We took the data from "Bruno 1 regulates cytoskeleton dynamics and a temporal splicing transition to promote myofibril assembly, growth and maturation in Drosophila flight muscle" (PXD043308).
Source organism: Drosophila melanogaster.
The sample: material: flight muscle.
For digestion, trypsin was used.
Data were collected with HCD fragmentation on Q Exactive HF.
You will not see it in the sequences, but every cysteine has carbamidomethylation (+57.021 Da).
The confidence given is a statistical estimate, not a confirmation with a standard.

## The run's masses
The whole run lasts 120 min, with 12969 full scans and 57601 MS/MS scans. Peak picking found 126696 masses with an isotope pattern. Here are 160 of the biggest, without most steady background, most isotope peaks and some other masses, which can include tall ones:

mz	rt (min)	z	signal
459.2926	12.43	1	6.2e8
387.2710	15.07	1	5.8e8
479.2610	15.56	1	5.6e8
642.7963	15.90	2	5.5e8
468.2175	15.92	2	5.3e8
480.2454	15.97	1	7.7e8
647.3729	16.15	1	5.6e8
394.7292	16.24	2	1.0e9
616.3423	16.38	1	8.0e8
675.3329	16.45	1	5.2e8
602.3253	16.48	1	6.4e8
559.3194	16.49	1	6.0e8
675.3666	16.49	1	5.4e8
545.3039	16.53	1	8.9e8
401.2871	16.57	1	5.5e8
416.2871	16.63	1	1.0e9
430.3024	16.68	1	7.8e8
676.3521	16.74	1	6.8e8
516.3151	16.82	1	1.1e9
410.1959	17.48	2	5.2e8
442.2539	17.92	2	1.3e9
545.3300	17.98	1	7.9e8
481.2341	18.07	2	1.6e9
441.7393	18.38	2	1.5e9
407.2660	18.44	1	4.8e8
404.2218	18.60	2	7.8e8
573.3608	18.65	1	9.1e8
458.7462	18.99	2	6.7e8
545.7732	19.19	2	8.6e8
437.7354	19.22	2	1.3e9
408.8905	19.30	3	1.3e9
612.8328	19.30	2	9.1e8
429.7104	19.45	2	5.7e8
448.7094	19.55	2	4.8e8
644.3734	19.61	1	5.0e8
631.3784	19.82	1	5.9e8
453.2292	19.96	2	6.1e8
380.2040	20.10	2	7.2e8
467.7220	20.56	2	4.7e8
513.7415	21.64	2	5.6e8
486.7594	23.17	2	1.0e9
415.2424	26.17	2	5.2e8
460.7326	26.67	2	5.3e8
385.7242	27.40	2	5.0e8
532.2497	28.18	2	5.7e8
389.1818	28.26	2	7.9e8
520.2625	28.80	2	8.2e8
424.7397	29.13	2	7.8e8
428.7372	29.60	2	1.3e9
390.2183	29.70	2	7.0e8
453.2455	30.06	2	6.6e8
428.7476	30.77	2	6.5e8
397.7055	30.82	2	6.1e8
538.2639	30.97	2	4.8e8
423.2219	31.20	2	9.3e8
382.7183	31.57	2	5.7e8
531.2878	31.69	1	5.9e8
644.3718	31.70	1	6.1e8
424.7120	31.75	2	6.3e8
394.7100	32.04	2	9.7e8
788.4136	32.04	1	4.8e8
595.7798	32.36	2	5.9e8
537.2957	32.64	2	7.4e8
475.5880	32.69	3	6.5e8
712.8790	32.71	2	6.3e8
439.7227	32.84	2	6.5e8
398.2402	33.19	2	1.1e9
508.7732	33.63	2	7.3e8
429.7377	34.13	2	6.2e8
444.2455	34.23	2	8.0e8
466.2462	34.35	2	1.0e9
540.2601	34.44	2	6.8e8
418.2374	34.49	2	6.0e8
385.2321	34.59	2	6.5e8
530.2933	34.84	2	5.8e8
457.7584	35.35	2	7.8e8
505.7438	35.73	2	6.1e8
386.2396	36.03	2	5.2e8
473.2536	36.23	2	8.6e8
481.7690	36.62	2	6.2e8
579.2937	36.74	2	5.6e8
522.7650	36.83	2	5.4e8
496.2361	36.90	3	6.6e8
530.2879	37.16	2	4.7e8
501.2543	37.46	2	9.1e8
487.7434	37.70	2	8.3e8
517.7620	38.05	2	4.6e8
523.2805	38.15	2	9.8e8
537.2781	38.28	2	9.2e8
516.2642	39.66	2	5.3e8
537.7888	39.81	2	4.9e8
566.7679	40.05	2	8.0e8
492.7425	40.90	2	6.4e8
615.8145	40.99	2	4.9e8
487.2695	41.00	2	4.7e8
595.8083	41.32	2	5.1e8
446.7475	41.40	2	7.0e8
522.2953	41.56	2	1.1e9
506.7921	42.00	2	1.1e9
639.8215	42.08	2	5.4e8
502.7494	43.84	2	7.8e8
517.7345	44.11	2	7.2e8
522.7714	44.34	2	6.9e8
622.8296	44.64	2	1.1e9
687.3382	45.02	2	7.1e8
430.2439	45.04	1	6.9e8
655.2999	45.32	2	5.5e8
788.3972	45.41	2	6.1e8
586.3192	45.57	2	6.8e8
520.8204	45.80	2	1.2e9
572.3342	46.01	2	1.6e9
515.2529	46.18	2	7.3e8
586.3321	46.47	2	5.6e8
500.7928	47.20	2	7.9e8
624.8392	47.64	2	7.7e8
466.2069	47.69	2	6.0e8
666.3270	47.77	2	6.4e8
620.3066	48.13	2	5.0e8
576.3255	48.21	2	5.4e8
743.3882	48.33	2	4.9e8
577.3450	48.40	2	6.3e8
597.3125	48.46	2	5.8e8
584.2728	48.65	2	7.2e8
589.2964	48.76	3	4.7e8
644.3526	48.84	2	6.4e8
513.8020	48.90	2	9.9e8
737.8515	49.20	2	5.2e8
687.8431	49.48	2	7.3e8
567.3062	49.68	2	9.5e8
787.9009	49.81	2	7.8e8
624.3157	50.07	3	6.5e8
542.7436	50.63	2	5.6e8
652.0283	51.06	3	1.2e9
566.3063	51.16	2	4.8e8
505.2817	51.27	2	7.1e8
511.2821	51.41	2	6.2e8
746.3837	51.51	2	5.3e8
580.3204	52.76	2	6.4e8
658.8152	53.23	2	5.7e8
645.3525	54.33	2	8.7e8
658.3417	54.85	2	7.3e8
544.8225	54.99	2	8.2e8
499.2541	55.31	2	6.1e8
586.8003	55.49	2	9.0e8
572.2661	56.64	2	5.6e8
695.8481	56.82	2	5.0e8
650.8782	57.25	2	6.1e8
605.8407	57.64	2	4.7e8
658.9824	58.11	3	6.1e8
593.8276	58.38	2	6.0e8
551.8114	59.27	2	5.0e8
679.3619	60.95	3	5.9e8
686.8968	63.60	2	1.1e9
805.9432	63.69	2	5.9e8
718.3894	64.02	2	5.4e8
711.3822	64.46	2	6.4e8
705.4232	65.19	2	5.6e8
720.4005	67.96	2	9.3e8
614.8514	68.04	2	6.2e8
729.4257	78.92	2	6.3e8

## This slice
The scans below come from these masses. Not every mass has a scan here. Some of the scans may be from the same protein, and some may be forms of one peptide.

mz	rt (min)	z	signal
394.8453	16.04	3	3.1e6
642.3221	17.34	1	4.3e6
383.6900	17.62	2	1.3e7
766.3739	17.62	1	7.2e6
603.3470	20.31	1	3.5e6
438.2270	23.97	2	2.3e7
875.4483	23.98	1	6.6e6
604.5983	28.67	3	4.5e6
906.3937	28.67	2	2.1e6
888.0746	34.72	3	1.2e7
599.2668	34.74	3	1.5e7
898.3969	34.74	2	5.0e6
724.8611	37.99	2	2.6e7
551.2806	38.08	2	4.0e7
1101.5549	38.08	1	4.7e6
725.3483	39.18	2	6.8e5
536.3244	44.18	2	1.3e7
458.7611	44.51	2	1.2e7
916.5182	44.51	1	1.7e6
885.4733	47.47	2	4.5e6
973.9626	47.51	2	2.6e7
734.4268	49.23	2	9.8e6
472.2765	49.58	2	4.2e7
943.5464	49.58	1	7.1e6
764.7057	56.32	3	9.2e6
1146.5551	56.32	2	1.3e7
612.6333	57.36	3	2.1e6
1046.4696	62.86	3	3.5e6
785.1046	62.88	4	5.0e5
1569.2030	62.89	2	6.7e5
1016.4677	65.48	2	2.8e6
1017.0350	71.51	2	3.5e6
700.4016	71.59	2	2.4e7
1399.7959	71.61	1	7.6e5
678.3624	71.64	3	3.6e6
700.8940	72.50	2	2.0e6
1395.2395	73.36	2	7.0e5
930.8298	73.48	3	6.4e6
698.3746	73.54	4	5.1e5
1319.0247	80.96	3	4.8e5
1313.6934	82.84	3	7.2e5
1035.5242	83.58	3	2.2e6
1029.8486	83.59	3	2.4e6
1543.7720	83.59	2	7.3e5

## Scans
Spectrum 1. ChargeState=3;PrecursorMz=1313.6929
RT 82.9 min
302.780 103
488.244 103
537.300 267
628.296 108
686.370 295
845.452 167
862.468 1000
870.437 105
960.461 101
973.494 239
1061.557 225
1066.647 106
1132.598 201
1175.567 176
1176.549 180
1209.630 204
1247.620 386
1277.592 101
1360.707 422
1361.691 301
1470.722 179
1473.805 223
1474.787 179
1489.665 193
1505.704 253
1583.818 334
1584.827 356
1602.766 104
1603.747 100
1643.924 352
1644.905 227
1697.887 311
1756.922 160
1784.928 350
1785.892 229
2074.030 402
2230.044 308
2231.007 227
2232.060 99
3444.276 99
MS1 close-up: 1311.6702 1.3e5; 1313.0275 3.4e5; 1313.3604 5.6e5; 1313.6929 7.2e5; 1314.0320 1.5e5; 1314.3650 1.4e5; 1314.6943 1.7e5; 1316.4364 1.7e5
Assigned peaks: 537.300 (y5) | 862.468 (y8) | 1061.557 (y10) | 1132.598 (y11) | 1247.620 (y12) | 1360.707 (y13) | 1473.805 (y14) | 1643.924 (y16) | 686.370 (b6) | 870.437 (b8) | 1209.630 (b11) | 1470.722 (b13) | 1583.818 (b14) | 1697.887 (b15) | 1784.928 (b16) | 845.452 (y8-NH3) | 973.494 (y9-NH3) | 1584.827 (b14 13C)
Proposed peptide: DGMLLRPSPEINFINSPNGQIGLIIDAAQPLDAGVYK selected as M+2, probability 60%; or DGMLLRPSPEINFINSPN[Deamidated]GQIGLIIDAAQPLDAGVYK selected as M+1, probability 20%; or DGMLLRPSPEINFIN[Deamidated]SPNGQIGLIIDAAQPLDAGVYK selected as M+1, probability 5%
Either deamidation, or the instrument picked a heavier isotope.

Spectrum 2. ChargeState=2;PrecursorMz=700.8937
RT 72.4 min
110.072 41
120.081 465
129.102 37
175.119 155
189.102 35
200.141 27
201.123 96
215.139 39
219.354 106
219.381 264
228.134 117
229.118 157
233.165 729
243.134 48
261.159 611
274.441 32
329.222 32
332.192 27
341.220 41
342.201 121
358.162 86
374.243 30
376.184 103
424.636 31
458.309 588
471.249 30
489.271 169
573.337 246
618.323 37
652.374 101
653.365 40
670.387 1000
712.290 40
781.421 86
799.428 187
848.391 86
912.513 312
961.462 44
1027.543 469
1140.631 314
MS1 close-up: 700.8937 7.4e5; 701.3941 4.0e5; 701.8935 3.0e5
Assigned peaks: 175.119 (y1) | 458.309 (y4) | 573.337 (y5) | 670.387 (y6) | 799.428 (y7) | 912.513 (y8) | 1027.543 (y9) | 1140.631 (y10) | 261.159 (b2) | 374.243 (b3) | 489.271 (b4) | 653.365 (y6-NH3) | 781.421 (y7-H2O) | 233.165 (a2) | 201.123 (internal-ID-CO) | 215.139 (internal-IE-CO) | 229.118 (internal-ID) | 243.134 (internal-IE) | 342.201 (internal-LID) | 358.162 (internal-DIE) | 120.081 (imm. F)
Proposed peptide: FLIDIEPN[Deamidated]GLLR, probability 99%

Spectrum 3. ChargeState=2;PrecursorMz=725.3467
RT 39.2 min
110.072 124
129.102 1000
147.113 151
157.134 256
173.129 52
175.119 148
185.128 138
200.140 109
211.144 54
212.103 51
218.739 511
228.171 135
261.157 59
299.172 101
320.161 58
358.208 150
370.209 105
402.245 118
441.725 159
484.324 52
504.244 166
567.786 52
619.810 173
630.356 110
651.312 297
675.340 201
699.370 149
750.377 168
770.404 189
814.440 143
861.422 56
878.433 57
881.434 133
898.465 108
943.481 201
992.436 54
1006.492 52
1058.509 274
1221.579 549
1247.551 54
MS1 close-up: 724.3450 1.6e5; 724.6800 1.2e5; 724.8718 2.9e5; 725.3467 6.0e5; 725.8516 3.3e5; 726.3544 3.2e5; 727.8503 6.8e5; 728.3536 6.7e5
Assigned peaks: 147.113 (y1) | 504.244 (y5) | 651.312 (y6) | 750.377 (y7) | 878.433 (y8) | 1006.492 (y9) | 567.786 (y10++) | 129.102 (y1-H2O) | 200.140 (y2-H2O) | 861.422 (y8-NH3) | 173.129 (a2)
Proposed peptide: ISDQQQVFGNN[Deamidated]AK, probability 45%; or ISDQQQVFGN[Deamidated]NAK, probability 45%
The site of the modification is ambiguous.

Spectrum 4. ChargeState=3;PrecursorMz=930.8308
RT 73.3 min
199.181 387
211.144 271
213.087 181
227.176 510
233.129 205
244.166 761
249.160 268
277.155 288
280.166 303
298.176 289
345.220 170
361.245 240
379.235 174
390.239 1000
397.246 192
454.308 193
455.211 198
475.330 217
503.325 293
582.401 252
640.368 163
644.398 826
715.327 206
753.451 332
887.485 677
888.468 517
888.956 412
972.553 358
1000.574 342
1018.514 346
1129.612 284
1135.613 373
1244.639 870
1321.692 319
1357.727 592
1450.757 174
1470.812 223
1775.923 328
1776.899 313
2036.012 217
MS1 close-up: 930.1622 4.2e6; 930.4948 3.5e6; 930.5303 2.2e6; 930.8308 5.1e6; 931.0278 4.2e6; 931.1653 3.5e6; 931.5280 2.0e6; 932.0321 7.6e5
Assigned peaks: 244.166 (y2) | 454.308 (y4) | 582.401 (y5) | 972.553 (y8) | 1135.613 (y9) | 1321.692 (y10) | 1450.757 (y11) | 1775.923 (y14) | 888.468 (y14++) | 2036.012 (y16) | 1018.514 (y16++) | 211.144 (b2) | 753.451 (b8) | 280.166 (internal-PVT-H2O) | 298.176 (internal-PVT) | 397.246 (internal-PVTV) | 455.211 (internal-PDLE) | 715.327 (internal-PYPDLE)
Proposed peptide: IPVTVSGVPYPDLEWYFQDKPIPK selected as M+2, probability 90%

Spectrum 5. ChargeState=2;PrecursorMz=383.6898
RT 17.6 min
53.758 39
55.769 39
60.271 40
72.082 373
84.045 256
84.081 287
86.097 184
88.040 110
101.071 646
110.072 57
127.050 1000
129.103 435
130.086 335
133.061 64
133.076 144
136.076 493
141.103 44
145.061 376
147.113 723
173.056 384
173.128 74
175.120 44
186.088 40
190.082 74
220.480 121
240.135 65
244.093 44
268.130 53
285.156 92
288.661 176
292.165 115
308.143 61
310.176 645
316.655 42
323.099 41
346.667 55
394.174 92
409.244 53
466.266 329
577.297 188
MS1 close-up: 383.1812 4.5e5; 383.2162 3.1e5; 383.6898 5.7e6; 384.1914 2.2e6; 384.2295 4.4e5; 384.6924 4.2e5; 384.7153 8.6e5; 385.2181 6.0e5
Assigned peaks: 147.113 (y1) | 310.176 (y2) | 409.244 (y3) | 466.266 (y4) | 173.056 (b2) | 129.103 (y1-H2O) | 130.086 (y1-NH3) | 292.165 (y2-H2O) | 577.297 (y5-NH3) | 346.667 (y6-NH3++) | 145.061 (a2) | 186.088 (internal-QG) | 244.093 (internal-DQ) | 285.156 (internal-QGV) | 72.082 (imm. V) | 84.045 (imm. Q-NH3) | 84.081 (imm. K-NH3) | 88.040 (imm. D) | 101.071 (imm. Q) | 136.076 (imm. Y)
Proposed peptide: GDQGVYK, probability 99%

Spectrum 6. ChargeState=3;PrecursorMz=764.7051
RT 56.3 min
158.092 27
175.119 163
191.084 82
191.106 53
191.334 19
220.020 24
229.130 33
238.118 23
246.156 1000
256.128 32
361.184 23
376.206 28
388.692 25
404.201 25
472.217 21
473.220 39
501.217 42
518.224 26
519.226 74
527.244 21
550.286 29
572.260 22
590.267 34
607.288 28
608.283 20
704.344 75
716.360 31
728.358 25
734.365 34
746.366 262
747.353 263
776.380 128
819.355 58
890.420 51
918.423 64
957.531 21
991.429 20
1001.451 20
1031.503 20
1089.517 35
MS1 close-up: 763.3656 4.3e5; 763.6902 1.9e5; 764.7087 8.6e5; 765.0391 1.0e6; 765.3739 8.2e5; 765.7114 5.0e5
Assigned peaks: 550.286 (y6) | 776.380 (y8) | 388.692 (y8++) | 890.420 (y9) | 1089.517 (y11) | 991.429 (b10) | 1001.451 (y10-NH3)
Proposed peptide: TAPGDSGLYEVIAQNPEGSTASK, probability 60%

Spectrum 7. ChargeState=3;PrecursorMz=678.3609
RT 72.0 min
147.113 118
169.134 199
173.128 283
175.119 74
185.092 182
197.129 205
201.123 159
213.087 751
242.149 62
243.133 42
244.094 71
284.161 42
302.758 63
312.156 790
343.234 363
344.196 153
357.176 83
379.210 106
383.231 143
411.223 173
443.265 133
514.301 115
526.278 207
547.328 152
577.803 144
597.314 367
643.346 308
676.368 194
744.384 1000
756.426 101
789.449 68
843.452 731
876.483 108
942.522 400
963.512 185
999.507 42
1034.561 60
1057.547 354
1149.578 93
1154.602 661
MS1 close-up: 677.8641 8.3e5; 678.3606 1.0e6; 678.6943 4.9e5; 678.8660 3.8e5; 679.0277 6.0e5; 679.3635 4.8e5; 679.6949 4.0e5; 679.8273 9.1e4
Assigned peaks: 147.113 (y1) | 343.234 (y3) | 547.328 (y5) | 676.368 (y6) | 789.449 (y7) | 876.483 (y8) | 963.512 (y9) | 1034.561 (y10) | 1149.578 (y11) | 197.129 (b2) | 344.196 (b3) | 443.265 (b4) | 514.301 (b5) | 643.346 (b6) | 756.426 (b7) | 999.507 (b9) | 169.134 (a2) | 357.176 (internal-LQD)
Proposed peptide: PVFVAELQDASSIEGFPVK, probability 99%

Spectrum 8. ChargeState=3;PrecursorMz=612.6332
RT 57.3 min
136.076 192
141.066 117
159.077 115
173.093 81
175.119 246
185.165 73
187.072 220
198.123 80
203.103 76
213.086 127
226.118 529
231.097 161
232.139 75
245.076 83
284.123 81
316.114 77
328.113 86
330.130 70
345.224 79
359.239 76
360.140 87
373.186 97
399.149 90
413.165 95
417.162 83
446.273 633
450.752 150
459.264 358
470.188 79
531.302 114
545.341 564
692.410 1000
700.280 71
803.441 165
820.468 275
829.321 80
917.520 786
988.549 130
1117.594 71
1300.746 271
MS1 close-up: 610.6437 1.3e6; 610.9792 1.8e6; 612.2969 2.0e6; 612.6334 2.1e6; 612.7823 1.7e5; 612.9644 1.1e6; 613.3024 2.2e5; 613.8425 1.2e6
Assigned peaks: 175.119 (y1) | 359.239 (y3) | 446.273 (y4) | 545.341 (y5) | 692.410 (y6) | 820.468 (y7) | 917.520 (y8) | 459.264 (y8++) | 988.549 (y9) | 1117.594 (y10) | 187.072 (b2) | 316.114 (b3) | 417.162 (b4) | 803.441 (y7-NH3) | 450.752 (y8-NH3++) | 399.149 (b4-H2O) | 470.188 (b5-H2O) | 700.280 (b7-H2O) | 829.321 (b8-H2O) | 159.077 (a2) | 173.093 (internal-TA) | 198.123 (internal-PQ-CO) | 203.103 (internal-ET-CO) | 213.086 (internal-ET-H2O) | 226.118 (internal-PQ) | 231.097 (internal-ET) | 245.076 (internal-DE) | 330.130 (internal-EEA) | 360.140 (internal-TEE) | 373.186 (internal-PQF)
Proposed peptide: ADETATEEAPQFVSALR selected as M+1, probability 99%

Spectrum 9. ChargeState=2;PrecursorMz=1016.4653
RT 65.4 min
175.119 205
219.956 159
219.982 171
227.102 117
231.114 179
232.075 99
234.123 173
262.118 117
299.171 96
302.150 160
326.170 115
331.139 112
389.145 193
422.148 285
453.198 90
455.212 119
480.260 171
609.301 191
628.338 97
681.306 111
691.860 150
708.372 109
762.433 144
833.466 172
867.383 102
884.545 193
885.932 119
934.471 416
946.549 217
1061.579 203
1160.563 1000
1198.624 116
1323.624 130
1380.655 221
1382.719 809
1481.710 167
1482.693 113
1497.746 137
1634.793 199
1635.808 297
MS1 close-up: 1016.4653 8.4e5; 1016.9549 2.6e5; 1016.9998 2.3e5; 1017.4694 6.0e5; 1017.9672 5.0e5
Assigned peaks: 480.260 (y3) | 609.301 (y4) | 708.372 (y5) | 934.471 (y7) | 1160.563 (y9) | 1323.624 (y10) | 1380.655 (y11) | 1481.710 (y12) | 231.114 (b2-H2O) | 302.150 (b3-H2O) | 326.170 (internal-PEV) | 453.198 (internal-PEPE) | 455.212 (internal-EPEV) | 681.306 (internal-PEPEVE)
Proposed peptide: FTACATGYPEPEVEWFK, probability 99%
Looks chimeric with: NFCLDPSHDLAAQFQIR, 2+, precursor 1016.48. Ions: 175.119 (y1) | 262.118 (b2) | 422.148 (b3) | 833.466 (y7) | 946.549 (y8) | 1061.579 (y9) | 1382.719 (y12) | 1497.746 (y13)

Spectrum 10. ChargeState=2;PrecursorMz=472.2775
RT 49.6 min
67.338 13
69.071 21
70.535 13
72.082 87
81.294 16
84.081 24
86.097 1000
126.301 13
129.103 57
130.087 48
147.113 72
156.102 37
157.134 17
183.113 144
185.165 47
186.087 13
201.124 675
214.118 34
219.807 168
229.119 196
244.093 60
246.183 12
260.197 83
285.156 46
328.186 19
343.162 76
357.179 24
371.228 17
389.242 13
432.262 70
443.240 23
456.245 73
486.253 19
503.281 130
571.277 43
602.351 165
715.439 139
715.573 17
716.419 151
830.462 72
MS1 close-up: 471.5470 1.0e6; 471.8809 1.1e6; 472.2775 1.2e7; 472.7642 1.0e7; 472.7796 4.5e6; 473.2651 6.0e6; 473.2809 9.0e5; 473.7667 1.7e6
Assigned peaks: 147.113 (y1) | 260.197 (y2) | 389.242 (y3) | 503.281 (y4) | 602.351 (y5) | 715.439 (y6) | 830.462 (y7) | 229.119 (b2) | 129.103 (y1-H2O) | 130.087 (y1-NH3) | 371.228 (y3-H2O) | 486.253 (y4-NH3) | 201.124 (a2) | 214.118 (internal-VN) | 244.093 (internal-NE) | 328.186 (internal-DIV) | 343.162 (internal-VNE) | 357.179 (internal-NEI) | 456.245 (internal-IVNE) | 72.082 (imm. V) | 84.081 (imm. K-NH3) | 86.097 (imm. L/I)
Proposed peptide: LDIVNEIK, probability 99%

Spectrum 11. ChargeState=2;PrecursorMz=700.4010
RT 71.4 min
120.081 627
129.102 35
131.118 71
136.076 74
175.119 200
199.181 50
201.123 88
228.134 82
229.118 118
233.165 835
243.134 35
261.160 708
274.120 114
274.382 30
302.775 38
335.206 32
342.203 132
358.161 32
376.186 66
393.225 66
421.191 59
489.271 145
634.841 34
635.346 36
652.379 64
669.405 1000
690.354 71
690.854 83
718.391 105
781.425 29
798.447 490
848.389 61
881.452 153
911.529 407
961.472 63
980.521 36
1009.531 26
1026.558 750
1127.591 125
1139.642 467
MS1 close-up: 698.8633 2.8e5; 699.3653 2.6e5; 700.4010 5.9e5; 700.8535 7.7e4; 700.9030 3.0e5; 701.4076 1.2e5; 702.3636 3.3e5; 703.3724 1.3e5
Compared with scan 2, this peptide measures about 0.99 Da lighter. Recurring here: scan 2's b2, b4 and y1. Shifted by that mass: that scan's y6 to 669.405, y7 to 798.447, y8 to 911.529, y9 to 1026.558, y10 to 1139.642.
Assigned peaks: 175.119 (y1) | 669.405 (y6) | 335.206 (y6++) | 798.447 (y7) | 911.529 (y8) | 1026.558 (y9) | 1139.642 (y10) | 261.160 (b2) | 489.271 (b4) | 652.379 (y6-NH3) | 781.425 (y7-NH3) | 1009.531 (y9-NH3) | 233.165 (a2) | 201.123 (internal-ID-CO) | 229.118 (internal-ID) | 243.134 (internal-IE) | 342.203 (internal-LID) | 358.161 (internal-DIE) | 120.081 (imm. F)
Proposed peptide: FLIDIEPNGLLR, probability 99%

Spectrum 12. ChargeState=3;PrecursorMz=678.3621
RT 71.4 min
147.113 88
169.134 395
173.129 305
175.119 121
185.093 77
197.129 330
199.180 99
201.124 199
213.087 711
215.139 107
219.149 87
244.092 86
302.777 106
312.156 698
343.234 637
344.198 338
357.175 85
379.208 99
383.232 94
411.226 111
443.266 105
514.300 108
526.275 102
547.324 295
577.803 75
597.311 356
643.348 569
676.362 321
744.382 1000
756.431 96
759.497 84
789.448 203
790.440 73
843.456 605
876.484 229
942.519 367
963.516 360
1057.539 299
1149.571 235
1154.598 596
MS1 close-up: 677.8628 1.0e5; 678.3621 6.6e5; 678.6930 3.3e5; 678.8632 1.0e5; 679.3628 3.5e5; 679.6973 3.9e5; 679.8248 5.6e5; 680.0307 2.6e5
Same precursor as scan 7. Recurring here: that scan's y1, y3, y5, y6, y7, y8, y9 and y11.
Assigned peaks: 147.113 (y1) | 343.234 (y3) | 547.324 (y5) | 676.362 (y6) | 789.448 (y7) | 876.484 (y8) | 963.516 (y9) | 1149.571 (y11) | 197.129 (b2) | 344.198 (b3) | 443.266 (b4) | 514.300 (b5) | 643.348 (b6) | 756.431 (b7) | 169.134 (a2) | 357.175 (internal-LQD)
Proposed peptide: PVFVAELQDASSIEGFPVK, probability 99%

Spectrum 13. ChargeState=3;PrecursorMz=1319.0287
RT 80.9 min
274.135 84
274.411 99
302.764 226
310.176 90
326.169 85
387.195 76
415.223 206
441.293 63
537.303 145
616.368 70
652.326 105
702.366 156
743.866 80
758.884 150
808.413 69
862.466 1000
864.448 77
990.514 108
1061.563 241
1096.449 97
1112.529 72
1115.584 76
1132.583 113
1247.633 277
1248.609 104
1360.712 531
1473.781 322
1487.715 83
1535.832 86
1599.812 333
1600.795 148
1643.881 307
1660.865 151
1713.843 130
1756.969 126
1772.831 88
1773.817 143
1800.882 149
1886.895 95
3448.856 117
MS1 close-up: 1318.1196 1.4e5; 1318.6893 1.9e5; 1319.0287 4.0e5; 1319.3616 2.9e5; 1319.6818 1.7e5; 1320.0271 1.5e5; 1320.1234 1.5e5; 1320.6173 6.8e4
Assigned peaks: 310.176 (y2) | 537.303 (y5) | 652.326 (y6) | 862.466 (y8) | 990.514 (y9) | 1061.563 (y10) | 1132.583 (y11) | 1247.633 (y12) | 1360.712 (y13) | 1473.781 (y14) | 1643.881 (y16) | 1756.969 (y17) | 702.366 (b6) | 1112.529 (b10) | 743.866 (b13++) | 1599.812 (b14) | 1713.843 (b15) | 1800.882 (b16) | 1115.584 (y11-NH3) | 326.169 (internal-PLD)
Proposed peptide: DGM[Oxidation]LLRPSPEINFINSPNGQIGLIIDAAQPLDAGVYK selected as M+2, probability 80%; or DGM[Oxidation]LLRPSPEINFINSPN[Deamidated]GQIGLIIDAAQPLDAGVYK selected as M+1, probability 15%
Either deamidation, or the instrument picked a heavier isotope.

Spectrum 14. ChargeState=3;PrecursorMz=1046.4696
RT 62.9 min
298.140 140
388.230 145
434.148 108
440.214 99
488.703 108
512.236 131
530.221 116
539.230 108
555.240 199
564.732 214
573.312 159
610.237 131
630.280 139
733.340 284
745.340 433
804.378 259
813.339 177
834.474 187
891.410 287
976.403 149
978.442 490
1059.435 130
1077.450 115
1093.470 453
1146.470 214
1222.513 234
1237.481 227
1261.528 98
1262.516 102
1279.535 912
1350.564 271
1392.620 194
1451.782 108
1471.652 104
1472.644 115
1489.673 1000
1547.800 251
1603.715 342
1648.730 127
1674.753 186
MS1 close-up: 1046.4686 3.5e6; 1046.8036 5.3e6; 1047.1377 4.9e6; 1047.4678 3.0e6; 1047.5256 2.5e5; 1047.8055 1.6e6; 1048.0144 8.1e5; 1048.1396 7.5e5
Assigned peaks: 388.230 (y3) | 573.312 (y5) | 733.340 (y6) | 804.378 (y7) | 891.410 (y8) | 978.442 (y9) | 1093.470 (y10) | 1222.513 (y11) | 1279.535 (y12) | 1392.620 (y13) | 1489.673 (y14) | 745.340 (y14++) | 1603.715 (y15) | 1674.753 (y16) | 298.140 (b3) | 440.214 (b5) | 555.240 (b6) | 813.339 (b9) | 976.403 (b10) | 1077.450 (b11) | 1237.481 (b12) | 1350.564 (b13) | 1648.730 (b16) | 1261.528 (y12-H2O) | 1262.516 (y12-NH3) | 1471.652 (y14-H2O) | 1472.644 (y14-NH3) | 1059.435 (b11-H2O) | 512.236 (internal-PLGED)
Proposed peptide: PAEAADSGNYTCLLANPLGEDSSACNANVR, probability 99%

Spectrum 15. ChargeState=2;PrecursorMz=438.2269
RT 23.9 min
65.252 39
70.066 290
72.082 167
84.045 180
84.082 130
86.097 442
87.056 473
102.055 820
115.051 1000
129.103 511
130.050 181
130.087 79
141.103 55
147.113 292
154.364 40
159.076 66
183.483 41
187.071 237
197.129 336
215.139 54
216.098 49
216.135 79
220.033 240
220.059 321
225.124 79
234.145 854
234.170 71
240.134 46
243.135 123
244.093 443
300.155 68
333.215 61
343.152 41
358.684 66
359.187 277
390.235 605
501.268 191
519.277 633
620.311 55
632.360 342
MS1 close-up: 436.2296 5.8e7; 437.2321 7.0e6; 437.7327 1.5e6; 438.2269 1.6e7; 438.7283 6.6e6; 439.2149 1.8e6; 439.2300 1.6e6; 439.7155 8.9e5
Assigned peaks: 147.113 (y1) | 234.145 (y2) | 333.215 (y3) | 390.235 (y4) | 519.277 (y5) | 632.360 (y6) | 115.051 (b2) | 244.093 (b3) | 129.103 (y1-H2O) | 130.087 (y1-NH3) | 216.135 (y2-H2O) | 501.268 (y5-H2O) | 87.056 (a2) | 216.098 (a3) | 159.076 (internal-GE-CO) | 187.071 (internal-GE) | 215.139 (internal-EI-CO) | 225.124 (internal-EI-H2O) | 243.135 (internal-EI) | 300.155 (internal-GEI) | 72.082 (imm. V) | 84.045 (imm. E-H2O) | 84.082 (imm. K-NH3) | 86.097 (imm. L/I) | 102.055 (imm. E)
Proposed peptide: GGEIEGVSK, probability 99%

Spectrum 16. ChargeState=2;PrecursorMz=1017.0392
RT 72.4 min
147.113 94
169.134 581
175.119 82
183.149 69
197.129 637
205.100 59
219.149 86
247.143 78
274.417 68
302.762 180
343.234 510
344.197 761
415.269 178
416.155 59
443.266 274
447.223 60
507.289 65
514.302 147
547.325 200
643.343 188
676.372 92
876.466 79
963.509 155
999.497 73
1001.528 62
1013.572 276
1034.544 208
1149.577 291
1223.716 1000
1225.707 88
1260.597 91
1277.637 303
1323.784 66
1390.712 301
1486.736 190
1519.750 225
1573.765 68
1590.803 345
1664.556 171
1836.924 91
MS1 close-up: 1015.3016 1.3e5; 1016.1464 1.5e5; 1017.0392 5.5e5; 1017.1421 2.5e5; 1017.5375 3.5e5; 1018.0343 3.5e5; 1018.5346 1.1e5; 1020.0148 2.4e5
The same neutral mass as scan 12, in a different charge state. Shared peaks include scan 12's b6, y1, y3, y5, y6, y8, y9 and y11.
Assigned peaks: 147.113 (y1) | 343.234 (y3) | 547.325 (y5) | 676.372 (y6) | 876.466 (y8) | 963.509 (y9) | 1034.544 (y10) | 1149.577 (y11) | 1277.637 (y12) | 1390.712 (y13) | 1519.750 (y14) | 1590.803 (y15) | 1836.924 (y17) | 197.129 (b2) | 344.197 (b3) | 443.266 (b4) | 514.302 (b5) | 643.343 (b6) | 999.497 (b9) | 1486.736 (b14) | 1260.597 (y12-NH3) | 1573.765 (y15-NH3) | 169.134 (a2) | 415.269 (a4) | 219.149 (internal-VF-CO) | 247.143 (internal-VF) | 447.223 (internal-FVAE)
Proposed peptide: PVFVAELQDASSIEGFPVK, probability 99%

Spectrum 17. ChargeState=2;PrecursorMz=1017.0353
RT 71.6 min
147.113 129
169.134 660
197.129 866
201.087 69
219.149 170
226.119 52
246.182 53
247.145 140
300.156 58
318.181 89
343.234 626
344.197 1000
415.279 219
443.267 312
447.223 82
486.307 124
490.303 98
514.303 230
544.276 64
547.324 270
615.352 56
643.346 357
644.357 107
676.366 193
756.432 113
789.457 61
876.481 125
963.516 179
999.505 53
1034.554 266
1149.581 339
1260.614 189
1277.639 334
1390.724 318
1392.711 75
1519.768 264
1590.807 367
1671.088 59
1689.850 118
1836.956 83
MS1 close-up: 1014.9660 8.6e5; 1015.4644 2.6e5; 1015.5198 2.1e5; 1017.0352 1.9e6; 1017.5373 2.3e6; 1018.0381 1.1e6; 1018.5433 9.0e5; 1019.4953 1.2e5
Same neutral mass as scan 7, in a different charge state and at about the same time. The peaks in common include that scan's y3, y5, y6, y7, y8, y9, y10 and y11.
Assigned peaks: 147.113 (y1) | 246.182 (y2) | 343.234 (y3) | 490.303 (y4) | 547.324 (y5) | 676.366 (y6) | 789.457 (y7) | 876.481 (y8) | 963.516 (y9) | 1034.554 (y10) | 1149.581 (y11) | 1277.639 (y12) | 1390.724 (y13) | 1519.768 (y14) | 1590.807 (y15) | 1836.956 (y17) | 197.129 (b2) | 344.197 (b3) | 443.267 (b4) | 514.303 (b5) | 643.346 (b6) | 756.432 (b7) | 1260.614 (y12-NH3) | 169.134 (a2) | 486.307 (a5) | 615.352 (a6) | 201.087 (internal-AE) | 219.149 (internal-VF-CO) | 247.145 (internal-VF) | 300.156 (internal-VAE) | 318.181 (internal-FVA) | 447.223 (internal-FVAE)
Proposed peptide: PVFVAELQDASSIEGFPVK, probability 99%

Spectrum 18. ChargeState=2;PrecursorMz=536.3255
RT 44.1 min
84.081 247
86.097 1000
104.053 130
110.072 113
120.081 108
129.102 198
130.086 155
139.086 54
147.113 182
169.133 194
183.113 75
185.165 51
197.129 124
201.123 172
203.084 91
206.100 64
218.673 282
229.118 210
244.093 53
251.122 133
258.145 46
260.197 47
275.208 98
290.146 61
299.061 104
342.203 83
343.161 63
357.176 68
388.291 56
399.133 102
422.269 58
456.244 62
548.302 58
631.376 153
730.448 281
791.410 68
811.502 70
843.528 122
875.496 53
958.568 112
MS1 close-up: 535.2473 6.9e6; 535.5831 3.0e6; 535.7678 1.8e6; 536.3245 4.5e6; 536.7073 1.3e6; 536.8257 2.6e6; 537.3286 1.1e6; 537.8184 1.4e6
Compared with scan 10, the neutral mass is about 128.10 Da heavier. The peaks in common include scan 10's b2 and y1. Shifted by that mass: scan 10's y2 to 388.291 (y3 here), y4 to 631.376 (y5 here), y5 to 730.448 (y6 here), y6 to 843.528 (y7 here), y7 to 958.568 (y8 here).
Assigned peaks: 147.113 (y1) | 275.208 (y2) | 388.291 (y3) | 631.376 (y5) | 730.448 (y6) | 843.528 (y7) | 422.269 (y7++) | 958.568 (y8) | 229.118 (b2) | 342.203 (b3) | 129.102 (y1-H2O) | 130.086 (y1-NH3) | 201.123 (a2) | 244.093 (internal-NE) | 343.161 (internal-VNE) | 357.176 (internal-NEI) | 456.244 (internal-IVNE) | 84.081 (imm. K-NH3) | 86.097 (imm. L/I)
Proposed peptide: LDIVNEIKK, probability 99%

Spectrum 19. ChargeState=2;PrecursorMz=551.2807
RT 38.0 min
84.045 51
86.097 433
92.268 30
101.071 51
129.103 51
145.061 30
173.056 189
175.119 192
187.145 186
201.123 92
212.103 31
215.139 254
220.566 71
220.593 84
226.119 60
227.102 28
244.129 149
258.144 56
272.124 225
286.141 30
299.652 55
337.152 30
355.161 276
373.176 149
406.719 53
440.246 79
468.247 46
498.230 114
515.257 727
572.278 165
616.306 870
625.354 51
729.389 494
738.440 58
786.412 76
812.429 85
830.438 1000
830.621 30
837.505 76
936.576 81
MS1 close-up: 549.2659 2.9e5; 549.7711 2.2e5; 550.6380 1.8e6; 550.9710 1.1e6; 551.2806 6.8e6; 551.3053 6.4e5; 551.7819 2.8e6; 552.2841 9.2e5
Assigned peaks: 175.119 (y1) | 515.257 (y4) | 616.306 (y5) | 729.389 (y6) | 830.438 (y7) | 173.056 (b2) | 272.124 (b3) | 373.176 (b4) | 498.230 (y4-NH3) | 299.652 (y5-H2O++) | 812.429 (y7-H2O) | 406.719 (y7-H2O++) | 355.161 (b4-H2O) | 468.247 (b5-H2O) | 145.061 (a2) | 244.129 (a3) | 187.145 (internal-TL-CO) | 201.123 (internal-VT) | 212.103 (internal-PN) | 215.139 (internal-TL) | 258.144 (internal-GVT) | 84.045 (imm. E-H2O) | 86.097 (imm. L/I)
Proposed peptide: DGVTLTPNER, probability 99%

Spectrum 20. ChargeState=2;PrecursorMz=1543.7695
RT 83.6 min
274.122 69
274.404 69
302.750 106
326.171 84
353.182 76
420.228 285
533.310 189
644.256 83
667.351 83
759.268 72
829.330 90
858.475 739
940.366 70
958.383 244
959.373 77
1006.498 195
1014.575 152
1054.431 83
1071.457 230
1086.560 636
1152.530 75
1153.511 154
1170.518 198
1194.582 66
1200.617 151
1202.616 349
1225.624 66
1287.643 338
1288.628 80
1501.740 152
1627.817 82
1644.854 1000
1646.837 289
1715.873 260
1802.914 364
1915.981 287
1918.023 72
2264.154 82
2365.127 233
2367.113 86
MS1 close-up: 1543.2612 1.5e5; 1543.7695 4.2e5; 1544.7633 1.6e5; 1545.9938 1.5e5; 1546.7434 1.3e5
Assigned peaks: 420.228 (y3) | 533.310 (y4) | 858.475 (y7) | 1086.560 (y9) | 1200.617 (y10) | 1287.643 (y11) | 1644.854 (y14) | 1715.873 (y15) | 1802.914 (y16) | 1915.981 (y17) | 644.256 (b6) | 829.330 (b8) | 958.383 (b9) | 1071.457 (b10) | 1170.518 (b11) | 1627.817 (y14-NH3) | 940.366 (b9-H2O) | 1054.431 (b10-NH3) | 1152.530 (b11-H2O) | 1153.511 (b11-NH3) | 274.122 (internal-WS) | 326.171 (internal-PEV) | 667.351 (internal-PMPEVI)
Proposed peptide: DVNADEGQELVLSAPFISNPMPEVIWSK selected as M+1, probability 99%

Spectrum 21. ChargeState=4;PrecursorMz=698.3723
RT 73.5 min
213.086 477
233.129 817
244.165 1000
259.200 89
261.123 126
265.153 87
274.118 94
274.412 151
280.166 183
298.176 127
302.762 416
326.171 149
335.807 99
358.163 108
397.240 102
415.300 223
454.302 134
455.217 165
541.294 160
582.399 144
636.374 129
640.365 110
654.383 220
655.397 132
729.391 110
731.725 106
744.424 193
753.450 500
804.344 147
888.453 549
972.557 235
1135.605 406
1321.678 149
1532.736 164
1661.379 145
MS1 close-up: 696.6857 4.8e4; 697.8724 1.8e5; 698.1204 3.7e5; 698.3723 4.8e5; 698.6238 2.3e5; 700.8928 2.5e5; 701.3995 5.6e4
Assigned peaks: 244.165 (y2) | 454.302 (y4) | 582.399 (y5) | 972.557 (y8) | 1135.605 (y9) | 1321.678 (y10) | 888.453 (y14++) | 654.383 (b7) | 753.450 (b8) | 636.374 (b7-H2O) | 213.086 (internal-PD) | 233.129 (internal-PY-CO) | 261.123 (internal-PY) | 280.166 (internal-PVT-H2O) | 298.176 (internal-PVT) | 326.171 (internal-PDL) | 358.163 (internal-DLE) | 455.217 (internal-PDLE) | 541.294 (internal-PVTVSG)
Proposed peptide: IPVTVSGVPYPDLEWYFQDKPIPK selected as M+2, probability 90%

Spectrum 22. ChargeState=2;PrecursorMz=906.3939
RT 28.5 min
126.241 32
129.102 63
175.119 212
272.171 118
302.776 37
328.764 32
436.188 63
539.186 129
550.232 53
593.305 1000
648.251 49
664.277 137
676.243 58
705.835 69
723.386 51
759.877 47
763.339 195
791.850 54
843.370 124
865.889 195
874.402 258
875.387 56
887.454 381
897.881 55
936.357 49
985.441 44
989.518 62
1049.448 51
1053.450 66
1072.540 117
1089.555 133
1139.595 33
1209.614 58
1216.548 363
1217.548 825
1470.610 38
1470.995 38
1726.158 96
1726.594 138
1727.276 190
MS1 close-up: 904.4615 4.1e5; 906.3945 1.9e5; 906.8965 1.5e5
Assigned peaks: 436.188 (y3) | 550.232 (y4) | 664.277 (y5) | 763.339 (y6) | 989.518 (y8) | 705.835 (y11++) | 791.850 (y13++) | 539.186 (b5) | 676.243 (b6) | 936.357 (b8) | 1049.448 (b9) | 129.102 (y1-H2O) | 1072.540 (y9-CH4SO) | 1209.614 (y10-CH4SO) | 648.251 (a6) | 897.881 (precursor-NH3++)
Proposed peptide: NDGDHHM[Oxidation]LIVNNCEK, probability 99%

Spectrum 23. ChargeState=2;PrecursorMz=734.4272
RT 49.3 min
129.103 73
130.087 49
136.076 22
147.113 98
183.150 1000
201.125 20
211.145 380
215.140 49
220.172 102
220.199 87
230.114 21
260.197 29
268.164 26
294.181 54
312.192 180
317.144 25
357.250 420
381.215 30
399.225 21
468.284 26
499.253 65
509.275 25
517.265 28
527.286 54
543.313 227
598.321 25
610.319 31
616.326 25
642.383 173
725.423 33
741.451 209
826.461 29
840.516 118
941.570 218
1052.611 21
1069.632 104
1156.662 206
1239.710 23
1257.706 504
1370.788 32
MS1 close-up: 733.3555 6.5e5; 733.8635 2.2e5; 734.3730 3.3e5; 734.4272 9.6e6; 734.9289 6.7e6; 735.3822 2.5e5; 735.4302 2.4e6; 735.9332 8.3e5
Assigned peaks: 147.113 (y1) | 260.197 (y2) | 357.250 (y3) | 543.313 (y5) | 642.383 (y6) | 741.451 (y7) | 840.516 (y8) | 941.570 (y9) | 1069.632 (y10) | 1156.662 (y11) | 1257.706 (y12) | 1370.788 (y13) | 211.145 (b2) | 312.192 (b3) | 399.225 (b4) | 527.286 (b5) | 826.461 (b8) | 129.103 (y1-H2O) | 130.087 (y1-NH3) | 468.284 (y4-H2O) | 1052.611 (y10-NH3) | 1239.710 (y12-H2O) | 294.181 (b3-H2O) | 381.215 (b4-H2O) | 509.275 (b5-H2O) | 610.319 (b6-H2O) | 183.150 (a2) | 725.423 (precursor-H2O++) | 201.125 (internal-TV) | 215.140 (internal-IT) | 230.114 (internal-QT) | 317.144 (internal-TSQ)
Proposed peptide: PITSQTVVVGEPLK, probability 99%

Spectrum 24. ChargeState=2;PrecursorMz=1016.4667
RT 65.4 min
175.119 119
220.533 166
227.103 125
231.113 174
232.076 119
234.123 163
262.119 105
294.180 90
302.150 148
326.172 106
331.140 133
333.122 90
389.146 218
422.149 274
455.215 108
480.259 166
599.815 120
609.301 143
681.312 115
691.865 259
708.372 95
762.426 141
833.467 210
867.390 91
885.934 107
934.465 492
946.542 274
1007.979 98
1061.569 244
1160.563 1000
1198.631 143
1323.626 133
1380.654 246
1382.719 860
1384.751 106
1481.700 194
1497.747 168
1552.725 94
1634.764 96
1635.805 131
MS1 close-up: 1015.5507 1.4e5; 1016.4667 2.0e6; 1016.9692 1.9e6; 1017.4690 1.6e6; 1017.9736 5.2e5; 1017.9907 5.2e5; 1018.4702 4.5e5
Same precursor as scan 9 and at about the same time. Recurring here: scan 9's y3, y4, y5, y7, y9, y10, y11 and y12.
Assigned peaks: 294.180 (y2) | 480.259 (y3) | 609.301 (y4) | 708.372 (y5) | 934.465 (y7) | 1160.563 (y9) | 1323.626 (y10) | 1380.654 (y11) | 1481.700 (y12) | 1552.725 (y13) | 231.113 (b2-H2O) | 302.150 (b3-H2O) | 326.172 (internal-PEV) | 333.122 (internal-TAC) | 455.215 (internal-EPEV) | 681.312 (internal-PEPEVE)
Proposed peptide: FTACATGYPEPEVEWFK, probability 99%
Looks chimeric with: NFCLDPSHDLAAQFQIR, 2+, precursor 1016.48. Ions: 175.119 (y1) | 262.119 (b2) | 422.149 (b3) | 762.426 (y6) | 833.467 (y7) | 946.542 (y8) | 1061.569 (y9) | 1198.631 (y10) | 1382.719 (y12) | 1497.747 (y13)

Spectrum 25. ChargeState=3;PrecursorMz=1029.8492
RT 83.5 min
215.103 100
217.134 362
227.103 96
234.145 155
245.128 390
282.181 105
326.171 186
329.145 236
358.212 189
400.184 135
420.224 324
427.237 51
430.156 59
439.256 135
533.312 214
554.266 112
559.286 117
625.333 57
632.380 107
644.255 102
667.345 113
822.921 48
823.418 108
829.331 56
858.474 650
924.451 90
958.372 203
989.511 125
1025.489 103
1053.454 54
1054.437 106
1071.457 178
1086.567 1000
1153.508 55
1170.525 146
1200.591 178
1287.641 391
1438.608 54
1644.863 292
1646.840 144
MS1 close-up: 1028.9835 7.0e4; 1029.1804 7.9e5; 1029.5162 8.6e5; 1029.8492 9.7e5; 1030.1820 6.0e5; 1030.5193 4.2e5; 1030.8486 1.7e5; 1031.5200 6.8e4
Assigned peaks: 234.145 (y2) | 420.224 (y3) | 533.312 (y4) | 632.380 (y5) | 858.474 (y7) | 989.511 (y8) | 1086.567 (y9) | 1287.641 (y11) | 1644.863 (y14) | 822.921 (y14++) | 215.103 (b2) | 329.145 (b3) | 400.184 (b4) | 644.255 (b6) | 829.331 (b8) | 958.372 (b9) | 1071.457 (b10) | 1170.525 (b11) | 1053.454 (b10-H2O) | 1054.437 (b10-NH3) | 1153.508 (b11-NH3) | 217.134 (internal-PF-CO) | 227.103 (internal-PE) | 245.128 (internal-PF) | 326.171 (internal-PEV) | 358.212 (internal-PFI) | 430.156 (internal-NADE) | 439.256 (internal-PEVI) | 554.266 (internal-PMPEV) | 559.286 (internal-PFISN) | 625.333 (internal-PEVIW) | 667.345 (internal-PMPEVI) | 823.418 (y14++ 13C)
Proposed peptide: DVNADEGQELVLSAPFISNPMPEVIWSK selected as M+2, probability 99%

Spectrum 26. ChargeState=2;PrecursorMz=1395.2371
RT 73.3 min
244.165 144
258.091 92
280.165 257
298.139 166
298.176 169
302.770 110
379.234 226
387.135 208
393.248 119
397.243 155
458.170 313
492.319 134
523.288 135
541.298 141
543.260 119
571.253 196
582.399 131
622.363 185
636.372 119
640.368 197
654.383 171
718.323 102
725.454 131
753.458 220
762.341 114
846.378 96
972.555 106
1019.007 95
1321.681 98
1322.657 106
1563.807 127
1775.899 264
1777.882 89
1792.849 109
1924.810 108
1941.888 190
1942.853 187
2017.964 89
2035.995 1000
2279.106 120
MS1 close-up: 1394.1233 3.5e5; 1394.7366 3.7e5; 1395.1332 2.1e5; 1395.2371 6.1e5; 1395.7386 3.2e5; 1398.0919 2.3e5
Assigned peaks: 244.165 (y2) | 582.399 (y5) | 972.555 (y8) | 1321.681 (y10) | 1563.807 (y12) | 1775.899 (y14) | 2035.995 (y16) | 2279.106 (y19) | 654.383 (b7) | 753.458 (b8) | 393.248 (b4-H2O) | 492.319 (b5-H2O) | 636.372 (b7-H2O) | 725.454 (a8) | 280.165 (internal-PVT-H2O) | 298.176 (internal-PVT) | 397.243 (internal-PVTV) | 541.298 (internal-PVTVSG)
Proposed peptide: IPVTVSGVPYPDLEWYFQDKPIPK selected as M+1, probability 90%

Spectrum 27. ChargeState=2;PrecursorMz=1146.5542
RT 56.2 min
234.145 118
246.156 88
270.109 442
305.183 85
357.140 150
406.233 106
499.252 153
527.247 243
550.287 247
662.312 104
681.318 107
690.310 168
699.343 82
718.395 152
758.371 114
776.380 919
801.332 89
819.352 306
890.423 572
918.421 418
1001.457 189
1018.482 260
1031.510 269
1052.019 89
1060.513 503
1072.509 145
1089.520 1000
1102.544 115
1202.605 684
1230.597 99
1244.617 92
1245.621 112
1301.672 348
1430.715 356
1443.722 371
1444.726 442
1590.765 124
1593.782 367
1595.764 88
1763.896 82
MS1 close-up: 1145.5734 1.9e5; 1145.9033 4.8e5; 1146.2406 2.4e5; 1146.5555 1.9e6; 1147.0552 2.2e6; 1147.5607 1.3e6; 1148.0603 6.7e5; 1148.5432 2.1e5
Assigned peaks: 234.145 (y2) | 305.183 (y3) | 406.233 (y4) | 550.287 (y6) | 776.380 (y8) | 890.423 (y9) | 1018.482 (y10) | 1089.520 (y11) | 1202.605 (y12) | 1301.672 (y13) | 1430.715 (y14) | 1593.782 (y15) | 1763.896 (y17) | 1060.513 (y21++) | 758.371 (y8-H2O) | 1001.457 (y10-NH3) | 681.318 (b8-H2O) | 1595.764 (b16-H2O) | 270.109 (internal-PGD) | 357.140 (internal-PGDS) | 527.247 (internal-PGDSGL)
Proposed peptide: TAPGDSGLYEVIAQNPEGSTASK, probability 99%

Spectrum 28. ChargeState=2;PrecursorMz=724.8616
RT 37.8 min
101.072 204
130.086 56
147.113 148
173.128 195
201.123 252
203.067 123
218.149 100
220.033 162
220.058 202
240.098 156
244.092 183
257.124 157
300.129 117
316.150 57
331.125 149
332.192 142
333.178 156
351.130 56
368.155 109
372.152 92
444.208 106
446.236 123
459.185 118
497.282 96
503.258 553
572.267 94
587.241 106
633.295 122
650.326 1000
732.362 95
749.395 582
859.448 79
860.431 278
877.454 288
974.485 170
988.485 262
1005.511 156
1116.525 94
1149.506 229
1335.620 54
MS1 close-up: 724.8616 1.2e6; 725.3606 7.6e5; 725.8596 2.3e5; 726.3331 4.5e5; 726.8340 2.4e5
Assigned peaks: 147.113 (y1) | 218.149 (y2) | 332.192 (y3) | 446.236 (y4) | 503.258 (y5) | 650.326 (y6) | 749.395 (y7) | 877.454 (y8) | 1005.511 (y9) | 1335.620 (y12) | 201.123 (b2) | 316.150 (b3) | 444.208 (b4) | 572.267 (b5) | 130.086 (y1-NH3) | 633.295 (y6-NH3) | 732.362 (y7-NH3) | 860.431 (y8-NH3) | 988.485 (y9-NH3) | 173.128 (a2) | 203.067 (internal-SD) | 244.092 (internal-DQ) | 257.124 (internal-QQ) | 300.129 (internal-NNA) | 331.125 (internal-SDQ) | 372.152 (internal-DQQ) | 459.185 (internal-SDQQ) | 101.072 (imm. Q)
Proposed peptide: ISDQQQVFGNNAK, probability 99%

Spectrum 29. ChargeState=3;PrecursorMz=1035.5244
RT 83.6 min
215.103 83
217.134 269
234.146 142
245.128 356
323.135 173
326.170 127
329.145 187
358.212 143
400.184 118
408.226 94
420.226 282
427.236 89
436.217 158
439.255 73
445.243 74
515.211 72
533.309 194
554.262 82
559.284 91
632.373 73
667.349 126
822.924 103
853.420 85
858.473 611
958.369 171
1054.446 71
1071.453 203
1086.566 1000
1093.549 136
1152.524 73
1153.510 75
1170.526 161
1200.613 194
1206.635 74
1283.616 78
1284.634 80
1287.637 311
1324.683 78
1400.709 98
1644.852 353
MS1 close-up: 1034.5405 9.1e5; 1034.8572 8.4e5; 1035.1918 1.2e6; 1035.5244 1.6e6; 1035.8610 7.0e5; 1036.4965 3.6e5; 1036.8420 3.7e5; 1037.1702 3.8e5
Assigned peaks: 234.146 (y2) | 420.226 (y3) | 533.309 (y4) | 632.373 (y5) | 858.473 (y7) | 1086.566 (y9) | 1200.613 (y10) | 1287.637 (y11) | 1400.709 (y12) | 215.103 (b2) | 329.145 (b3) | 400.184 (b4) | 515.211 (b5) | 958.369 (b9) | 1071.453 (b10) | 1170.526 (b11) | 1283.616 (b12) | 1054.446 (b10-NH3) | 1152.524 (b11-H2O) | 1153.510 (b11-NH3) | 326.170 (internal-PEV) | 439.255 (internal-PEVI) | 445.243 (internal-AP[Oxidation]FI) | 554.262 (internal-PMPEV) | 667.349 (internal-PMPEVI)
Proposed peptide: DVNADEGQELVLSAP[Oxidation]FISNPMPEVIWSK selected as M+3, probability 90%

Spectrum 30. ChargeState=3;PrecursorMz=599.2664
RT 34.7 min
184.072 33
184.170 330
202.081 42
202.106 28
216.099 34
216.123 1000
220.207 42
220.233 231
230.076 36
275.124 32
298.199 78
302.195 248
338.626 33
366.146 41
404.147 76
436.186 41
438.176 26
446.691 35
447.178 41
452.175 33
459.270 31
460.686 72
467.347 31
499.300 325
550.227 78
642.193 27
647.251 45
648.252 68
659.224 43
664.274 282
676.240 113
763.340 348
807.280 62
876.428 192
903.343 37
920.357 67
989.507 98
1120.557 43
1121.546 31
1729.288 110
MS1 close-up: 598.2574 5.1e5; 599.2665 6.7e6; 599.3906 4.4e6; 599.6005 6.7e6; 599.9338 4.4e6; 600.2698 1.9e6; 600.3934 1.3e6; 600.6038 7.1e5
Compared with scan 22, the neutral mass is about 16.00 Da lighter. Shared peaks include scan 22's b6, y3, y4, y5, y6 and y8. Shifted by that mass: that scan's b8 to 920.357.
Assigned peaks: 436.186 (y3) | 550.227 (y4) | 664.274 (y5) | 763.340 (y6) | 876.428 (y7) | 989.507 (y8) | 1120.557 (y9) | 230.076 (b2) | 676.240 (b6) | 338.626 (b6++) | 807.280 (b7) | 404.147 (b7++) | 920.357 (b8) | 460.686 (b8++) | 647.251 (y5-NH3) | 659.224 (b6-NH3) | 903.343 (b8-NH3) | 452.175 (b8-NH3++) | 202.081 (a2) | 648.252 (a6)
Proposed peptide: NDGDHHMLIVNNCEK, probability 99%

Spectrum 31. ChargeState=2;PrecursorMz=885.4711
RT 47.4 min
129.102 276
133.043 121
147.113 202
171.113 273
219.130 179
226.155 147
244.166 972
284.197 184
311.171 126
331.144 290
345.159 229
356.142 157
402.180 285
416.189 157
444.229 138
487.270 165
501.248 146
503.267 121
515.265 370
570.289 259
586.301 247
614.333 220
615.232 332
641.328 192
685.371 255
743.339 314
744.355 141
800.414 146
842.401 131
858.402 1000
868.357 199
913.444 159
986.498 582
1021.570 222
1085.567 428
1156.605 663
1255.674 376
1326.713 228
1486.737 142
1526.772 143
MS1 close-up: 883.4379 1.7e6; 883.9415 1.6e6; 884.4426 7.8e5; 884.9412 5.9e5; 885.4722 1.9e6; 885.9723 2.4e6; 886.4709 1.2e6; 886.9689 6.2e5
Assigned peaks: 147.113 (y1) | 244.166 (y2) | 503.267 (y4) | 858.402 (y7) | 986.498 (y8) | 1085.567 (y9) | 1156.605 (y10) | 1255.674 (y11) | 1326.713 (y12) | 1486.737 (y13) | 800.414 (y14++) | 171.113 (b2) | 284.197 (b3) | 444.229 (b4) | 515.265 (b5) | 614.333 (b6) | 685.371 (b7) | 1526.772 (b14) | 129.102 (y1-H2O) | 226.155 (y2-H2O) | 743.339 (y6-H2O) | 570.289 (y10-NH3++) | 487.270 (a5) | 331.144 (internal-CAV) | 345.159 (internal-ALC) | 402.180 (internal-CAVA) | 133.043 (imm. C(cam))
Proposed peptide: VALCAVAVKPEEMQPK, probability 99%

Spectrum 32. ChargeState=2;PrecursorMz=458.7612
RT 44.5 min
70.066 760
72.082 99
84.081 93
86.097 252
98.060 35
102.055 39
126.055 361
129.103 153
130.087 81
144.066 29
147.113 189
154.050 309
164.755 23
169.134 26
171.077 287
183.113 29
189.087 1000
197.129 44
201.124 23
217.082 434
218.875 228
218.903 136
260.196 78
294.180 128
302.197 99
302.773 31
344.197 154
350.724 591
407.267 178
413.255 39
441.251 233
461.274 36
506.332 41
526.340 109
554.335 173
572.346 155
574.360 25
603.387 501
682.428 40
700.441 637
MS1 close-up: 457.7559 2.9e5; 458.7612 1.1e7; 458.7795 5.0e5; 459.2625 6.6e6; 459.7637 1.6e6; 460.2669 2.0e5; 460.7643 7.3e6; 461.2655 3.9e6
Assigned peaks: 147.113 (y1) | 260.196 (y2) | 407.267 (y3) | 506.332 (y4) | 603.387 (y5) | 302.197 (y5++) | 700.441 (y6) | 350.724 (y6++) | 217.082 (b2) | 129.103 (y1-H2O) | 130.087 (y1-NH3) | 189.087 (a2) | 169.134 (internal-PV-CO) | 197.129 (internal-PV) | 294.180 (internal-PPV) | 344.197 (internal-PVF) | 441.251 (internal-PPVF) | 554.335 (internal-PPVFL) | 70.066 (imm. P) | 72.082 (imm. V) | 84.081 (imm. K-NH3) | 86.097 (imm. L/I) | 102.055 (imm. E)
Proposed peptide: SEPPVFLK, probability 99%

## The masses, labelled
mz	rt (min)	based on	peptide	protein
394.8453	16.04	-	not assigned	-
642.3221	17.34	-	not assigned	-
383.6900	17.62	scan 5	GDQGVYK	Obsc
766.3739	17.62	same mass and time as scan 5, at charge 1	GDQGVYK	Obsc
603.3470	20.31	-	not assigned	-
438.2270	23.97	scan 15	GGEIEGVSK	Obsc
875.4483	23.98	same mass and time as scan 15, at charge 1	GGEIEGVSK	Obsc
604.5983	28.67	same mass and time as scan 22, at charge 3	NDGDHHM[Oxidation]LIVNNCEK	Obsc
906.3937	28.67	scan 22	NDGDHHM[Oxidation]LIVNNCEK	Obsc
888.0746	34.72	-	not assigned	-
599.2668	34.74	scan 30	NDGDHHMLIVNNCEK	Obsc
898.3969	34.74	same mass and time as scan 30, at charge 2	NDGDHHMLIVNNCEK	Obsc
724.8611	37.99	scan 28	ISDQQQVFGNNAK	Obsc
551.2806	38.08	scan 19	DGVTLTPNER	Obsc
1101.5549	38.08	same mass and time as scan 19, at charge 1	DGVTLTPNER	Obsc
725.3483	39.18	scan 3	ISDQQQVFGNN[Deamidated]AK (site uncertain)	Obsc
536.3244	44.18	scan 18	LDIVNEIKK	Obsc
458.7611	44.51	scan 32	SEPPVFLK	Obsc
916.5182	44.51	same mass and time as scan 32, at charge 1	SEPPVFLK	Obsc
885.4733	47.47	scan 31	VALCAVAVKPEEMQPK	Obsc
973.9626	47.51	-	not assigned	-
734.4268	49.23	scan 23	PITSQTVVVGEPLK	Obsc
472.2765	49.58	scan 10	LDIVNEIK	Obsc
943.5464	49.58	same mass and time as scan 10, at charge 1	LDIVNEIK	Obsc
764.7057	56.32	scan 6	TAPGDSGLYEVIAQNPEGSTASK (uncertain)	Obsc, if the peptide is right
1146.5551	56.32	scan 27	TAPGDSGLYEVIAQNPEGSTASK	Obsc
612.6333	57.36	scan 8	ADETATEEAPQFVSALR selected as M+1	Obsc
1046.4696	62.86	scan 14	PAEAADSGNYTCLLANPLGEDSSACNANVR	Obsc
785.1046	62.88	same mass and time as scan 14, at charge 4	PAEAADSGNYTCLLANPLGEDSSACNANVR	Obsc
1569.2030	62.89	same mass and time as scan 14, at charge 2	PAEAADSGNYTCLLANPLGEDSSACNANVR	Obsc
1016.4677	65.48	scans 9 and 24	FTACATGYPEPEVEWFK	Obsc
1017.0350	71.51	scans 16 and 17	PVFVAELQDASSIEGFPVK	Obsc
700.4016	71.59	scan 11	FLIDIEPNGLLR	Obsc
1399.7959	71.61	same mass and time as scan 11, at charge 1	FLIDIEPNGLLR	Obsc
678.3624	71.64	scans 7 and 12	PVFVAELQDASSIEGFPVK	Obsc
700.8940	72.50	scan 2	FLIDIEPN[Deamidated]GLLR	Obsc
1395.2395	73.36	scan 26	IPVTVSGVPYPDLEWYFQDKPIPK selected as M+1	Obsc
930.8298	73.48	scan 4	IPVTVSGVPYPDLEWYFQDKPIPK selected as M+2	Obsc
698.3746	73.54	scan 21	IPVTVSGVPYPDLEWYFQDKPIPK selected as M+2	Obsc
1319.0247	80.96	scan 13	DGM[Oxidation]LLRPSPEINFINSPNGQIGLIIDAAQPLDAGVYK selected as M+2 (uncertain)	Obsc
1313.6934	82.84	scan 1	DGMLLRPSPEINFINSPNGQIGLIIDAAQPLDAGVYK selected as M+2 (uncertain)	Obsc
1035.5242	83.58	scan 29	DVNADEGQELVLSAP[Oxidation]FISNPMPEVIWSK selected as M+3	Obsc
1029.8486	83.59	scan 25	DVNADEGQELVLSAPFISNPMPEVIWSK selected as M+2	Obsc
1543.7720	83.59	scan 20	DVNADEGQELVLSAPFISNPMPEVIWSK selected as M+1	Obsc

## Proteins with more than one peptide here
- Scans 1, 2, 3, 4, 5, 7, 8, 9, 10, 11, 12, 13, 14, 15, 16, 17, 18, 19, 20, 21, 22, 23, 24, 25, 26, 27, 28, 29, 30, 31 and 32: 19 peptides of Protein Obscurin (Obsc, A8DYP0). These scans cover residues 2304-2319, 2323-2336, 2354-2390, 2397-2405, 2415-2433, 2479-2501, 2510-2564, 2580-2609, 2621-2657, 2665-2686, 2702-2710, 2714-2721, 2736-2752 and 2763-2774 of its 4218 residues. Scan 6 may belong here too.